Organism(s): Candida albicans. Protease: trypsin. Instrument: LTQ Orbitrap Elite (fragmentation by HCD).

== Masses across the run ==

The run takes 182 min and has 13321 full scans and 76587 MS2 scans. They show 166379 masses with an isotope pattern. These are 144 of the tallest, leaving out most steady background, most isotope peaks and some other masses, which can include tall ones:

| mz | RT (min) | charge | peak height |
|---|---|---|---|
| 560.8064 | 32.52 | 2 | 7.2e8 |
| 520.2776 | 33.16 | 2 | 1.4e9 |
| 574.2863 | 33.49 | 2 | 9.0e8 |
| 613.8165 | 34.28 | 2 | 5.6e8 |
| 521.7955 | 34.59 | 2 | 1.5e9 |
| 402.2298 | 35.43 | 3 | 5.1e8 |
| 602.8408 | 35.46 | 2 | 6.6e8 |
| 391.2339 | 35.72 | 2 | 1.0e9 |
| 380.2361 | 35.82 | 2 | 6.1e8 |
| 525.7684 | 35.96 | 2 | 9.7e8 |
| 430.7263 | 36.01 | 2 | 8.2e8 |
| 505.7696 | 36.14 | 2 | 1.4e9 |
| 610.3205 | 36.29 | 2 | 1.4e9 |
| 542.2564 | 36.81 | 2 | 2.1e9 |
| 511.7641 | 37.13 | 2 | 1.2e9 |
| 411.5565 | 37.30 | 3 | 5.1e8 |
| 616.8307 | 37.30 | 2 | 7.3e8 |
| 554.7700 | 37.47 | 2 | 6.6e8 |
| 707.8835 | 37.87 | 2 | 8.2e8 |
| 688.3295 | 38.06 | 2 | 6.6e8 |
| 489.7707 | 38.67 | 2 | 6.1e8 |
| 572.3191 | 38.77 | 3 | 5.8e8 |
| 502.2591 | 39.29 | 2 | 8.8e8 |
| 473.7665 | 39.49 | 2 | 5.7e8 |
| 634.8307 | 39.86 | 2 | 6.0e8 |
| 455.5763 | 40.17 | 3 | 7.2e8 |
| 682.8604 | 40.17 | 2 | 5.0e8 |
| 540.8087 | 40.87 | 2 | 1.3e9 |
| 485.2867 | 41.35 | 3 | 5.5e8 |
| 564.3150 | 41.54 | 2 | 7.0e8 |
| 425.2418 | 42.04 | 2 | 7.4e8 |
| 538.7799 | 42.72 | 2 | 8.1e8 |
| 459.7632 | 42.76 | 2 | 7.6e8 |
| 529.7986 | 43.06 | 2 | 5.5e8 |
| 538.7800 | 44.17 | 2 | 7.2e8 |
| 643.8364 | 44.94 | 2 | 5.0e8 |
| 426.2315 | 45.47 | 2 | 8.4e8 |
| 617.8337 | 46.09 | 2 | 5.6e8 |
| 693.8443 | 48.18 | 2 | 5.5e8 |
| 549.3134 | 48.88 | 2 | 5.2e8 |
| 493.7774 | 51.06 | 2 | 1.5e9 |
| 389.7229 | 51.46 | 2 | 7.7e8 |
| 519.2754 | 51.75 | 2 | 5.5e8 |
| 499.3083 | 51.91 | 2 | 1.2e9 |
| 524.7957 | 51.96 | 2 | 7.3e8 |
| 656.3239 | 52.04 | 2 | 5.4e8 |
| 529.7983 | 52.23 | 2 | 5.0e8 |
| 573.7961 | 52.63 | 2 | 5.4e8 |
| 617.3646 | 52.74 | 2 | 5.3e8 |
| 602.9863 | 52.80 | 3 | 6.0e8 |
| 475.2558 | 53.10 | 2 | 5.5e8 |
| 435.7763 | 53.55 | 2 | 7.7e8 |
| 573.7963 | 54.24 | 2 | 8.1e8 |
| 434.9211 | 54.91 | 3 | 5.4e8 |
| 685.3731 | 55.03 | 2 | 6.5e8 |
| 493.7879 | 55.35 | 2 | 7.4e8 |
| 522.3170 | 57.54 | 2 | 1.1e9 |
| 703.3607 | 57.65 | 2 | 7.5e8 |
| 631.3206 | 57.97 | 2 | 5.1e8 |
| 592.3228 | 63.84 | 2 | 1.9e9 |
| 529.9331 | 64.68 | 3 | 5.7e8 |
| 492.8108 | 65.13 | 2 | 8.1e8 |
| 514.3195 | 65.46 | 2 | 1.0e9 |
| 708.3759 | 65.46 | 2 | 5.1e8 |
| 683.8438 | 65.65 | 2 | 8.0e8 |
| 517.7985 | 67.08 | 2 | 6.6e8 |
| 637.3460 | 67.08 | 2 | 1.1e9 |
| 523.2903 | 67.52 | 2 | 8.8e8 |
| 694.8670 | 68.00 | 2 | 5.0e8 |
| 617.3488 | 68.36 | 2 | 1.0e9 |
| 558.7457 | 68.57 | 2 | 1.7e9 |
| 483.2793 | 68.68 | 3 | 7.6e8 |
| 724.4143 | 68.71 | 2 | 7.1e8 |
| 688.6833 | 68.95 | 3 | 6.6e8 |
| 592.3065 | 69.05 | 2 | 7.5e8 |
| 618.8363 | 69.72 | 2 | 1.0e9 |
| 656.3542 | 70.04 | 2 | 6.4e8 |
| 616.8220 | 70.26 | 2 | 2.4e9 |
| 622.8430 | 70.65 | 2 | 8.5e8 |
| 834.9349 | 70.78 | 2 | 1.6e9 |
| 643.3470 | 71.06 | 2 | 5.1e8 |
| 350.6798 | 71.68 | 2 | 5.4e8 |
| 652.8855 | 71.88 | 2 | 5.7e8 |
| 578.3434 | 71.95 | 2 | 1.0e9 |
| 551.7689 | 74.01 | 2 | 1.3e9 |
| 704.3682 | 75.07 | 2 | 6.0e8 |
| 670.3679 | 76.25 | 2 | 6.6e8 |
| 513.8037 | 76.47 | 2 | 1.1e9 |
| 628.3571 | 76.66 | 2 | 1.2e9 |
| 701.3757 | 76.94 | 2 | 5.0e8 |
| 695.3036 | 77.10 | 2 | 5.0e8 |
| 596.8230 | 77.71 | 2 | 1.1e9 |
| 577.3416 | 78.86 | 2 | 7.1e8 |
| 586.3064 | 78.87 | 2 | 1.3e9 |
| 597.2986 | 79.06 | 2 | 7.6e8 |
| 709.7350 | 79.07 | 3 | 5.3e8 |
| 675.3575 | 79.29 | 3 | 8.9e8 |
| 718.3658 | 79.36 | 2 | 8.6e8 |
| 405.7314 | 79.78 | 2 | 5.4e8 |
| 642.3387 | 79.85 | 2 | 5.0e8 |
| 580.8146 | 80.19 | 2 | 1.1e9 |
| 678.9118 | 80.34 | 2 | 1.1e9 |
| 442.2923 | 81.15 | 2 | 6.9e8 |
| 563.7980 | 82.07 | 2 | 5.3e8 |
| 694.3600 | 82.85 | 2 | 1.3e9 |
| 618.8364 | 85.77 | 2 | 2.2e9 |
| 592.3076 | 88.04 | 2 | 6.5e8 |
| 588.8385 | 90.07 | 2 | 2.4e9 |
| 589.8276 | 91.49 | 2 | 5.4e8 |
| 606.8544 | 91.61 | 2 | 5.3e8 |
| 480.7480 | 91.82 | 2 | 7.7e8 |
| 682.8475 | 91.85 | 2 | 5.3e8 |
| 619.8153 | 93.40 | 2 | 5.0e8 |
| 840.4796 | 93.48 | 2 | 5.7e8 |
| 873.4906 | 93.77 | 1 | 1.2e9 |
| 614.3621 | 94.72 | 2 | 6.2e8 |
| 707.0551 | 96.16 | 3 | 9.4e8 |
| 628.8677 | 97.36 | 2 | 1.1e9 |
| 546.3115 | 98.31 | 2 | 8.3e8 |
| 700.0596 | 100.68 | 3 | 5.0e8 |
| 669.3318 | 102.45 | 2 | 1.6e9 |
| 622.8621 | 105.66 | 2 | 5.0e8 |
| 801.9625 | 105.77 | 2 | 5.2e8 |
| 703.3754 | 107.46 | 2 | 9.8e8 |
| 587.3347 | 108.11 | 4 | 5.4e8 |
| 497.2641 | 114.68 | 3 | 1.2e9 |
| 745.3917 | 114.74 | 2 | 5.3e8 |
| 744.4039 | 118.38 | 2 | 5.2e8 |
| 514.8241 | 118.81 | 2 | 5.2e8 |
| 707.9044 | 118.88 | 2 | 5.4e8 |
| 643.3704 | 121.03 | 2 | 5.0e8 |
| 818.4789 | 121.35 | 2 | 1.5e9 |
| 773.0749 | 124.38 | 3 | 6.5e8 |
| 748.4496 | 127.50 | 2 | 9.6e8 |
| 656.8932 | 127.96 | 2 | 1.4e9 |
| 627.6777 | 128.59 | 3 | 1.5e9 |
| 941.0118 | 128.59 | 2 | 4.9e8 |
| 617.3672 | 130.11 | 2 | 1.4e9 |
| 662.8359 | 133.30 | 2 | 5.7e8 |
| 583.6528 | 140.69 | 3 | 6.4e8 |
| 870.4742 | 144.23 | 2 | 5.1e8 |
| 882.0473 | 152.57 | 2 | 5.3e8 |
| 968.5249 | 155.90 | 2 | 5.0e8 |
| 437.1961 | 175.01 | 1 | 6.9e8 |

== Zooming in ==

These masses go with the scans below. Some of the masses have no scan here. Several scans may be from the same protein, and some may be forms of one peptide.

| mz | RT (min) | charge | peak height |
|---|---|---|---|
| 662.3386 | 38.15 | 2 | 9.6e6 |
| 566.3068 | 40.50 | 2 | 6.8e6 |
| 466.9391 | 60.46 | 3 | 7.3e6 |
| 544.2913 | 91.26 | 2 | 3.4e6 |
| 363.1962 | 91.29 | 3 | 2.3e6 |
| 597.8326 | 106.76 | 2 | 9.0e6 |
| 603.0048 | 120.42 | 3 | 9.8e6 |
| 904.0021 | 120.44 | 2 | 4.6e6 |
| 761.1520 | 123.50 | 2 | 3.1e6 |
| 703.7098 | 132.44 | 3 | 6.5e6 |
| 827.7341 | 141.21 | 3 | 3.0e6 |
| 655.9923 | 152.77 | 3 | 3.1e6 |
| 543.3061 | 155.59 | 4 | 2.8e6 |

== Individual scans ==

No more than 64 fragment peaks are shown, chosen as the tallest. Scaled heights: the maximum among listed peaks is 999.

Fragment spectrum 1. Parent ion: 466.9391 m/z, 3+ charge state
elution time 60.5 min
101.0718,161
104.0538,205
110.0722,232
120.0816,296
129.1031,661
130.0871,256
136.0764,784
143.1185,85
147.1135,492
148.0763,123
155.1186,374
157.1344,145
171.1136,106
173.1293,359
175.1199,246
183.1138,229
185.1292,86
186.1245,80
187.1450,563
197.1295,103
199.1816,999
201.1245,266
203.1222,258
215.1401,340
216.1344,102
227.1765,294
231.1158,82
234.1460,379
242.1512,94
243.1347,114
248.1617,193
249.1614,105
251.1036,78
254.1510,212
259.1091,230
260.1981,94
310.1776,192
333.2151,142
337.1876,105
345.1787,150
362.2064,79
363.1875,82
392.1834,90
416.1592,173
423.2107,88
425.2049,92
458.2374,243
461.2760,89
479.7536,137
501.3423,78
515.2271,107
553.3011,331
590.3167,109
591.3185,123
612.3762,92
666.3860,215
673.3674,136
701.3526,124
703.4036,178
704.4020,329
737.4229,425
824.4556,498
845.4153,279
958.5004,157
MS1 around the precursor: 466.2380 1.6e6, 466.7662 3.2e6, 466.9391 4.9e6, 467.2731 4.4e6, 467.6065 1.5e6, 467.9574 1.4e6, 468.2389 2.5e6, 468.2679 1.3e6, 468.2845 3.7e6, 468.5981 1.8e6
Interpretation: IITLIGDSKPGER
Reliability: 0.99
Next best: n/a
Assignments:
- 175.12: y1
- 199.18: a2
- 227.18: b2
- 337.19: y6^2
- 423.21: y8^2
- 458.24: y4
- 479.75: y9^2
- 673.37: y6
- 845.42: y8
- 958.50: y9

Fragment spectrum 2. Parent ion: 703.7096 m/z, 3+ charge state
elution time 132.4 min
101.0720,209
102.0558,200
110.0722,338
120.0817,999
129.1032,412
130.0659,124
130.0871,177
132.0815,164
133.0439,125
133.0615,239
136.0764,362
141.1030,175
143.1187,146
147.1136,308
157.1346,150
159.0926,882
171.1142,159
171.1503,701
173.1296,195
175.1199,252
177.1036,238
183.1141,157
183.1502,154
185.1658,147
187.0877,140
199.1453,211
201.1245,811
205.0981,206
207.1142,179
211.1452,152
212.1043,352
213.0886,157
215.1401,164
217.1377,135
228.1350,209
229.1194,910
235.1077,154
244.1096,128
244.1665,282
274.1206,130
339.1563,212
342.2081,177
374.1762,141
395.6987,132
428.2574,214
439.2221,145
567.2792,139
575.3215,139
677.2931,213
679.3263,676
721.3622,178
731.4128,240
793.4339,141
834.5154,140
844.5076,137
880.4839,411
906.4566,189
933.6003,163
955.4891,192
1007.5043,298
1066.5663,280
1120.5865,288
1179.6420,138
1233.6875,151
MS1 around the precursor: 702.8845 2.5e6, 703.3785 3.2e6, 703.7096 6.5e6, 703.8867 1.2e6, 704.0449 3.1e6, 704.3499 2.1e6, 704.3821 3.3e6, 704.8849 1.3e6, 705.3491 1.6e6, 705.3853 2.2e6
Interpretation: VVPNVDNHLLTNLPEMFR selected as M+1
Reliability: 0.90
Next best: n/a
Assignments:
- 102.06: immonium E
- 110.07: immonium H
- 120.08: immonium F
- 171.15: a2
- 175.12: y1
- 199.15: b2
- 679.33: y5
- 721.36: b7-NH3
- 906.46: y7
- 955.49: y16^2
- 1007.50: y8
- 1120.59: y9

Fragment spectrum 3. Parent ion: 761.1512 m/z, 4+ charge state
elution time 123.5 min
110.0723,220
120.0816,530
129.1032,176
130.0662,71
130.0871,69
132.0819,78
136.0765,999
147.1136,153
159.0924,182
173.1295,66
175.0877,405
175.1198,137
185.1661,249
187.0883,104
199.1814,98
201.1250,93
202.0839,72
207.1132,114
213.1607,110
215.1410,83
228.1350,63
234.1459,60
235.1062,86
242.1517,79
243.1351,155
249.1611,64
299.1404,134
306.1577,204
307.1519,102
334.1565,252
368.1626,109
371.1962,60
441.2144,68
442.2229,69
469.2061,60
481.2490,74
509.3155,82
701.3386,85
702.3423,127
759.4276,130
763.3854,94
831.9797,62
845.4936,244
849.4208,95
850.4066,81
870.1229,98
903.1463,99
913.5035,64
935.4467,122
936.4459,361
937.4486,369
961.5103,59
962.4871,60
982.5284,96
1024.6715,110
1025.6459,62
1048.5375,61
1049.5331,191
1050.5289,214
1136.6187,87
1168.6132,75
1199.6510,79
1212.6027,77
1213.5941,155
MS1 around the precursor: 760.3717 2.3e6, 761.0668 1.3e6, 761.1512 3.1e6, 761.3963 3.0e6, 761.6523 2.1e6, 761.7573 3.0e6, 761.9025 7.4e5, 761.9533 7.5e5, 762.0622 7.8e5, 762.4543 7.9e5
Interpretation: FWVSNLETTHYVVGSAIGPHPYPTLVR selected as M+1
Reliability: 0.75
Next best: n/a
Assignments:
- 110.07: immonium H
- 120.08: immonium F
- 136.08: immonium Y
- 159.09: immonium W
- 175.12: y1
- 242.15: AIG internal
- 306.16: a2
- 334.16: b2
- 469.21: ETTH internal
- 831.98: y16^2
- 845.49: y7
- 870.12: y24^3
- 903.15: y25^3
- 913.50: y17^2
- 1136.62: y10

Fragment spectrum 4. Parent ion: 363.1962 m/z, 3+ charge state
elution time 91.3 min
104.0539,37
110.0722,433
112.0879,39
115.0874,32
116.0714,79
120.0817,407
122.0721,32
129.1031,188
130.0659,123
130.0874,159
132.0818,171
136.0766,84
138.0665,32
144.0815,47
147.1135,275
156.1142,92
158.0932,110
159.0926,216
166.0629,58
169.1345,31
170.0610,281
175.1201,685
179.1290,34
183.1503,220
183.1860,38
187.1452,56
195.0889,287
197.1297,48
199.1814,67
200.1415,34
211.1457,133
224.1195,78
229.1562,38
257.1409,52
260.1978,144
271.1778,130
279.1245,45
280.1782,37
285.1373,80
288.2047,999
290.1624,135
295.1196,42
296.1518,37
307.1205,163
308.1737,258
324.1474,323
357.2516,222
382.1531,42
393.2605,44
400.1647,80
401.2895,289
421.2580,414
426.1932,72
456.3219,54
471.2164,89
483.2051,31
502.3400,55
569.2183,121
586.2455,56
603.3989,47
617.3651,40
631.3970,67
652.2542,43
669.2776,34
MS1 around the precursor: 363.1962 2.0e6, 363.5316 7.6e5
Interpretation: WHFDTLIR
Reliability: 0.99
Next best: n/a
Assignments:
- 110.07: immonium H
- 112.09: immonium R-NH3
- 120.08: immonium F
- 158.09: y1-NH3
- 159.09: immonium W
- 175.12: y1
- 257.14: HF-CO internal
- 271.18: y2-NH3
- 285.14: HF internal
- 288.20: y2
- 296.15: a2
- 324.15: b2
- 400.16: HFD internal
- 401.29: y3
- 471.22: b3
- 502.34: y4
- 586.25: b4
- 617.37: y5
- 669.28: b5-H2O

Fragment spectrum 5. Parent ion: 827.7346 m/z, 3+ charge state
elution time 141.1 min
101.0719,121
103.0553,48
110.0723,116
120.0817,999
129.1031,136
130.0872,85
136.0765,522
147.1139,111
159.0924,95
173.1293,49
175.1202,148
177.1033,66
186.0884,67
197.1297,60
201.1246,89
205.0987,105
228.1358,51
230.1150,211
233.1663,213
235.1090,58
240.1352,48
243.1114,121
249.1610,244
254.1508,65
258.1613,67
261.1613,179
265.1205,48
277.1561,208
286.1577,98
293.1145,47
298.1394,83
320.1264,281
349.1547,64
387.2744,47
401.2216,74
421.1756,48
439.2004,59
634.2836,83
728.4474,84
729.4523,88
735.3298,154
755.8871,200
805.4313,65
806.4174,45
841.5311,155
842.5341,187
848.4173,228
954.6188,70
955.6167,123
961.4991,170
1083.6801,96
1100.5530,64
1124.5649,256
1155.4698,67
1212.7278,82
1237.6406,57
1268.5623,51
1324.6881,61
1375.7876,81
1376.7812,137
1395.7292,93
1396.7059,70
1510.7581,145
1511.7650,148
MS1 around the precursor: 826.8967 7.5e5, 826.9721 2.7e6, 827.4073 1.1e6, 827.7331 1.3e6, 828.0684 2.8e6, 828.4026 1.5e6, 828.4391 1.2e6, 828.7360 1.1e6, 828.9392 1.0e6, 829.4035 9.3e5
Interpretation: FGDFGGQYVPEALHTC[Carbamidomethyl]LAELEK
Reliability: 0.90
Next best: n/a
Assignments:
- 101.07: immonium Q
- 110.07: immonium H
- 120.08: immonium F
- 129.10: y1-H2O
- 130.09: y1-NH3
- 136.08: immonium Y
- 147.11: y1
- 177.10: a2
- 205.10: b2
- 243.11: GGQ internal
- 286.16: y5-H2O^2
- 298.14: PEA internal
- 320.13: b3
- 349.15: GQY internal
- 755.89: y13^2
- 805.43: y14^2
- 1100.55: y9
- 1268.56: b12
- 1396.71: y12-NH3
- 1510.76: y13
- 1511.77: y13 M+1
Likely also present: FLASLYILTSEEGGR (2+, m/z 828.44): y1 175.12, b2 261.16, y6 634.28, y7 735.33, y8 848.42, y9 961.50, y10 1124.56, y12 1324.69, y13 1395.73

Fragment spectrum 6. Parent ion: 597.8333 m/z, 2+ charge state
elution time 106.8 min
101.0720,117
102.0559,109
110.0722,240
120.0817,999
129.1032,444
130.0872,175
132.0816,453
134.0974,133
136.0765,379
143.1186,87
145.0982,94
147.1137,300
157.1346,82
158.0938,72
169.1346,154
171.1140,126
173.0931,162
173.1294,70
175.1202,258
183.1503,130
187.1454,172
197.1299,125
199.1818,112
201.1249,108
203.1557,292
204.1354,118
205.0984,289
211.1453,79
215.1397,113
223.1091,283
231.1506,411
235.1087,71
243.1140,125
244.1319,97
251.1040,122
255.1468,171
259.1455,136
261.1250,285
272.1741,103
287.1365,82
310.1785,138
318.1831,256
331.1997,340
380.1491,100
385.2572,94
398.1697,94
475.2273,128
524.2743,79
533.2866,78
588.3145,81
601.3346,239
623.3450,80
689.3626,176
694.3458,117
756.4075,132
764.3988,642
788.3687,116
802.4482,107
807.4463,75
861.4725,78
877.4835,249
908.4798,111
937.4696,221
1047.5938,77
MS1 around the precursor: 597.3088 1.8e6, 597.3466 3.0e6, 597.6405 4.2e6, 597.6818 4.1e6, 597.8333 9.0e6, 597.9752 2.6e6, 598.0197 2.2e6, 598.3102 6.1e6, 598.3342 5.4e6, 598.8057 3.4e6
Interpretation: FGLIYSELPR
Reliability: 0.99
Next best: n/a
Assignments:
- 102.06: immonium E
- 120.08: immonium F
- 136.08: immonium Y
- 158.09: y1-NH3
- 175.12: y1
- 205.10: b2
- 255.15: y2-NH3
- 272.17: y2
- 318.18: b3
- 380.15: YSE internal
- 385.26: y3
- 601.33: y5
- 764.40: y6
- 877.48: y7
- 1047.59: y9

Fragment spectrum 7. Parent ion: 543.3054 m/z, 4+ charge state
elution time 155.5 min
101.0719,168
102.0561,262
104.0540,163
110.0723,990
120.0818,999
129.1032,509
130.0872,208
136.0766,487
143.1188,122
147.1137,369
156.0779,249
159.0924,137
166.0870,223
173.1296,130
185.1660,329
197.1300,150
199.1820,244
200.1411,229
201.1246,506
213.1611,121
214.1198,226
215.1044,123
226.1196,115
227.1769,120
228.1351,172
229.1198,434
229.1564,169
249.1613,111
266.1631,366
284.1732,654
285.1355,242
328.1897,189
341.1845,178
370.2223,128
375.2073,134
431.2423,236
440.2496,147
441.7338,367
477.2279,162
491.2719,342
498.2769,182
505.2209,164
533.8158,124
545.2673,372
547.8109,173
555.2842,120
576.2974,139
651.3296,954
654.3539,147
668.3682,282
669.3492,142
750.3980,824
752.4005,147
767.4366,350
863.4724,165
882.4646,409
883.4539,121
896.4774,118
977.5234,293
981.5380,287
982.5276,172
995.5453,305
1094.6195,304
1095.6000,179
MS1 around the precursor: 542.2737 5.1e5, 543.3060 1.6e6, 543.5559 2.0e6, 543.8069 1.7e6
Interpretation: VPDKVDLVDLVNIVGYFHK
Reliability: 0.98
Next best: n/a
Assignments:
- 110.07: immonium H
- 120.08: immonium F
- 129.10: y1-H2O
- 130.09: y1-NH3
- 136.08: immonium Y
- 147.11: y1
- 185.17: LV-CO internal
- 197.13: b2
- 200.14: NI-CO internal
- 201.12: DL-CO internal
- 213.16: LV internal
- 214.12: VN internal
- 215.10: VD internal
- 228.14: NI internal
- 229.12: DL internal
- 266.16: y2-H2O
- 284.17: y2
- 285.14: FH internal
- 328.19: VDL internal
- 341.18: PDK internal
- 431.24: y3
- 440.25: b4
- 491.27: b9^2
- 505.22: GYFH internal
- 547.81: b10^2
- 555.28: PDKVD internal
- 576.30: y4-H2O
- 651.33: y5
- 654.35: b6
- 668.37: PDKVDL internal
- 750.40: y6
- 767.44: b7
- 863.47: y7
- 977.52: y8
- 981.54: b9
- 1094.62: b10

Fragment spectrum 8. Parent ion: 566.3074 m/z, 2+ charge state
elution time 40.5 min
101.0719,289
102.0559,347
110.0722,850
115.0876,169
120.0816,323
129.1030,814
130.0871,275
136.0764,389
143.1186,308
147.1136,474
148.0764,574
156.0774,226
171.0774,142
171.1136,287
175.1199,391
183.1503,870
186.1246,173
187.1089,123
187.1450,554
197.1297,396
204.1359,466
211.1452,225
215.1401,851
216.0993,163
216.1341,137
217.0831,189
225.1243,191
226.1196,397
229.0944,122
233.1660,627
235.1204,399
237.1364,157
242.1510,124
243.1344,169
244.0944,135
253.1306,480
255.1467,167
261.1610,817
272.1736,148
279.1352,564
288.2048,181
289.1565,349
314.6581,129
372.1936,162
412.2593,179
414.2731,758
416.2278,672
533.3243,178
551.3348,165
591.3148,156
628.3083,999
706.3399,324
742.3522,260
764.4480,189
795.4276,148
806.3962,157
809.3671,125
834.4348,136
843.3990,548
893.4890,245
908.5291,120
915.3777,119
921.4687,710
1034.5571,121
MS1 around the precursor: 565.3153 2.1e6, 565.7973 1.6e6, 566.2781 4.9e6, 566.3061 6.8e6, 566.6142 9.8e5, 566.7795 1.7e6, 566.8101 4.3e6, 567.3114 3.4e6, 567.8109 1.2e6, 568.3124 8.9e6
Interpretation: unidentified

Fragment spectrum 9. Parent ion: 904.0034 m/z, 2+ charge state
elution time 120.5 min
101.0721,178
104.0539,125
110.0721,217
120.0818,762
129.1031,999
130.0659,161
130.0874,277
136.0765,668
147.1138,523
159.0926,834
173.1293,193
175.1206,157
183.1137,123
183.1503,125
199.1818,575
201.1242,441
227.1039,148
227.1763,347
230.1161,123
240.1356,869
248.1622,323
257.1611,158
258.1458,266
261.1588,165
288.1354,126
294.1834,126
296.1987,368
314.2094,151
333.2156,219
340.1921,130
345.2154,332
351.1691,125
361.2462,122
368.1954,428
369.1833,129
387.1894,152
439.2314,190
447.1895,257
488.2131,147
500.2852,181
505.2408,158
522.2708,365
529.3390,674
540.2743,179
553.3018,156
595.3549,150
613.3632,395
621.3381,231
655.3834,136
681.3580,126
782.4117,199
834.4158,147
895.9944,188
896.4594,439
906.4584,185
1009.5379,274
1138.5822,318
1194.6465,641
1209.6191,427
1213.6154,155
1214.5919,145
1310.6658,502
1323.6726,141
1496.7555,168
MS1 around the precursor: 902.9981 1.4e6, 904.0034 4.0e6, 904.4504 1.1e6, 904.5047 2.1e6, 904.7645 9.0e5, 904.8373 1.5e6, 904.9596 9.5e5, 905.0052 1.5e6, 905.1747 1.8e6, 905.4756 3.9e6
Interpretation: LIEKEPELAEFFITK
Reliability: 0.99
Next best: n/a
Assignments:
- 120.08: immonium F
- 129.10: y1-H2O
- 130.09: y1-NH3
- 147.11: y1
- 199.18: a2
- 227.18: b2
- 248.16: y2
- 361.25: y3
- 387.19: EKE internal
- 595.35: b5-H2O
- 613.36: b5
- 655.38: y5
- 782.41: y13-NH3^2
- 1194.65: y10

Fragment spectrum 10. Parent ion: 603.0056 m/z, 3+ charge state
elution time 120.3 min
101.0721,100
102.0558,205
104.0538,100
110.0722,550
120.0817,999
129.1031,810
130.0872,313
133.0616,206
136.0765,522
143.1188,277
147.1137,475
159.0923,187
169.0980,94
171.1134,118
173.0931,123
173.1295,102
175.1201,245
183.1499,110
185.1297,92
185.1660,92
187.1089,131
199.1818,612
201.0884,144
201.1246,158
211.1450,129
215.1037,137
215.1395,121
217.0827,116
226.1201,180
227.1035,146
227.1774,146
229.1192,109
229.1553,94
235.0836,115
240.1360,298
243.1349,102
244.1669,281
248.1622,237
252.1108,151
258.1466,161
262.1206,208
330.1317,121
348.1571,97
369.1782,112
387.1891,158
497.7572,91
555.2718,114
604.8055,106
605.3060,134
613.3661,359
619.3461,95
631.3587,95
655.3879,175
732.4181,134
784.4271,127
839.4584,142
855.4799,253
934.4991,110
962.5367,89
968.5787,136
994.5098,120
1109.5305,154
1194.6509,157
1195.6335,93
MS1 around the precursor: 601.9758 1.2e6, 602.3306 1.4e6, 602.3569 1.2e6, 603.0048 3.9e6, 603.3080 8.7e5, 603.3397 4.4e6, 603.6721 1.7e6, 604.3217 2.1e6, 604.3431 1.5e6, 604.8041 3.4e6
Same neutral mass as scan 9, at another charge and at about the same time. Shared peaks include scan 9's b2, b5, y1, y2, y5 and y10.
Interpretation: LIEKEPELAEFFITK
Reliability: 0.99
Next best: n/a
Assignments:
- 102.06: immonium E
- 120.08: immonium F
- 129.10: y1-H2O
- 130.09: y1-NH3
- 147.11: y1
- 199.18: a2
- 227.18: b2
- 248.16: y2
- 348.16: AEF internal
- 369.18: EKE-H2O internal
- 387.19: EKE internal
- 613.37: b5
- 655.39: y5
- 784.43: y6
- 839.46: b7
- 1194.65: y10

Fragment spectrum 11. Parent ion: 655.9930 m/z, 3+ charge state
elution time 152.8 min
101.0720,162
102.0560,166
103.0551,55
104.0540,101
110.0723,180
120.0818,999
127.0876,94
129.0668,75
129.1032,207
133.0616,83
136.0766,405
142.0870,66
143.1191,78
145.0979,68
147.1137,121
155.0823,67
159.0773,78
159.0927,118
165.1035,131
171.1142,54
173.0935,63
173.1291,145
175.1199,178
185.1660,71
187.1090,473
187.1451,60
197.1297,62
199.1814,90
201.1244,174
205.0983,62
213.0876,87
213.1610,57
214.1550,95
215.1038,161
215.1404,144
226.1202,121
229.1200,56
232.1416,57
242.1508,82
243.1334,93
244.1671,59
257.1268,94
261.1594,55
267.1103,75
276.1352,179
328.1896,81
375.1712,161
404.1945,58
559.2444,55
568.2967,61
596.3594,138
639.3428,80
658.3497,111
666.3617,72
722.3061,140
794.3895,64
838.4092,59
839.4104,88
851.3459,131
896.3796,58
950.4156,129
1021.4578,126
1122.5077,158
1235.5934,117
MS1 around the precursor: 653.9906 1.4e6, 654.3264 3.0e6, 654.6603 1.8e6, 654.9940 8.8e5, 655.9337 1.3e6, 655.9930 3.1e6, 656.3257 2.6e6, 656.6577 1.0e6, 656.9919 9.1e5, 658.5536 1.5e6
Interpretation: DVFQQILTAVEYC[Carbamidomethyl]HSR
Reliability: 0.99
Next best: n/a
Assignments:
- 101.07: immonium Q
- 102.06: immonium E
- 110.07: immonium H
- 120.08: immonium F
- 136.08: immonium Y
- 143.12: AV-CO internal
- 145.10: TA-CO internal
- 155.08: TA-H2O internal
- 171.11: AV internal
- 173.09: TA internal
- 175.12: y1
- 187.11: a2
- 187.15: LT-CO internal
- 197.13: LT-H2O internal
- 201.12: VE-CO internal
- 214.16: QI-CO internal
- 215.10: b2
- 215.14: LT internal
- 229.12: VE internal
- 242.15: QI internal
- 257.13: QQ internal
- 276.14: FQ internal
- 404.19: FQQ internal
- 559.24: y4
- 722.31: y5
- 794.39: y13-NH3^2
- 851.35: y6
- 950.42: y7
- 1021.46: y8
- 1122.51: y9
- 1235.59: y10

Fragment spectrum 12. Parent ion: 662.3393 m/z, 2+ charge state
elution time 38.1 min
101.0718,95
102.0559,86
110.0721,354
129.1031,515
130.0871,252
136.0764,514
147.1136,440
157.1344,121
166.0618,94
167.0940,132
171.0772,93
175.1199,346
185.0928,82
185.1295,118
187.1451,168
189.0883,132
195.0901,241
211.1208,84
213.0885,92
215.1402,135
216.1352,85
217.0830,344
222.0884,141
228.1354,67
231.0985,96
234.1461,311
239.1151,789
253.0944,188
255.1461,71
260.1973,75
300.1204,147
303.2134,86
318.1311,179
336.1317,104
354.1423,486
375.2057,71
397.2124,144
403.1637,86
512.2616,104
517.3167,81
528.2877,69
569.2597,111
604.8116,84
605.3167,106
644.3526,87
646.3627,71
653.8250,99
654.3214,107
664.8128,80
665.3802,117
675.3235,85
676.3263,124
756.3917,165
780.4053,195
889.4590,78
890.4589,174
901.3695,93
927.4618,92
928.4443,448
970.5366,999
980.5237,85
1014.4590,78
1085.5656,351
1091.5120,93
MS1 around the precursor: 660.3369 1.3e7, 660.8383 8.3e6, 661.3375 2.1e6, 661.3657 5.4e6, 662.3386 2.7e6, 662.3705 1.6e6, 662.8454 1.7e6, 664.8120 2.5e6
Interpretation: THDPNLEIQTR
Reliability: 0.99
Next best: n/a
Assignments:
- 101.07: immonium Q
- 102.06: immonium E
- 110.07: immonium H
- 175.12: y1
- 211.12: a2
- 239.12: b2
- 336.13: b3-H2O
- 354.14: b3
- 517.32: y4
- 653.83: parent-NH3^2
- 654.32: parent-NH3^2 M+1
- 970.54: y8
- 1085.57: y9

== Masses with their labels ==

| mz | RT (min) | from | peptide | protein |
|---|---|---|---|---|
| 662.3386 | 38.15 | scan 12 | THDPNLEIQTR | APL4 |
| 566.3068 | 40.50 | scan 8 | not assigned | - |
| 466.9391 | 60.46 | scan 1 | IITLIGDSKPGER | TRP5 |
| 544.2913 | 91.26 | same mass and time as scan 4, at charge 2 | WHFDTLIR | APL4 |
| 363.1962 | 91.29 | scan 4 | WHFDTLIR | APL4 |
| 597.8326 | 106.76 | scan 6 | FGLIYSELPR | DUF4484 domain-containing protein (Q5A7K9) |
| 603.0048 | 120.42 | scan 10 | LIEKEPELAEFFITK | APL4 |
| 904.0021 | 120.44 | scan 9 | LIEKEPELAEFFITK | APL4 |
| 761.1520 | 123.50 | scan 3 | FWVSNLETTHYVVGSAIGPHPYPTLVR selected as M+1 (uncertain) | TRP5, if the peptide is right |
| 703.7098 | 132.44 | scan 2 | VVPNVDNHLLTNLPEMFR selected as M+1 | DUF4484 domain-containing protein (Q5A7K9) |
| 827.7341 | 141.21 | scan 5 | FGDFGGQYVPEALHTC[Carbamidomethyl]LAELEK | TRP5 |
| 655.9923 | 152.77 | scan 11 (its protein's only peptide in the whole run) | DVFQQILTAVEYC[Carbamidomethyl]HSR | KSP1 (rests on one peptide) |
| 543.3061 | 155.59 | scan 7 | VPDKVDLVDLVNIVGYFHK | DUF4484 domain-containing protein (Q5A7K9) |

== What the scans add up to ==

- Scans 1 and 5: 2 peptides of Tryptophan synthase (TRP5, A0A1D8PMH6). These scans cover residues 239-251 and 300-321 of its 702 residues. Scan 3 may belong here too.
- Scans 2, 6 and 7: 3 peptides of DUF4484 domain-containing protein (CAALFM_C300160CA, Q5A7K9). These scans cover residues 139-156, 293-302 and 377-395 of its 477 residues.
- Scans 4, 9, 10 and 12: 3 peptides of AP-1 complex subunit gamma (APL4, A0A1D8PSB0). These scans cover residues 163-177, 420-427 and 564-574 of its 828 residues.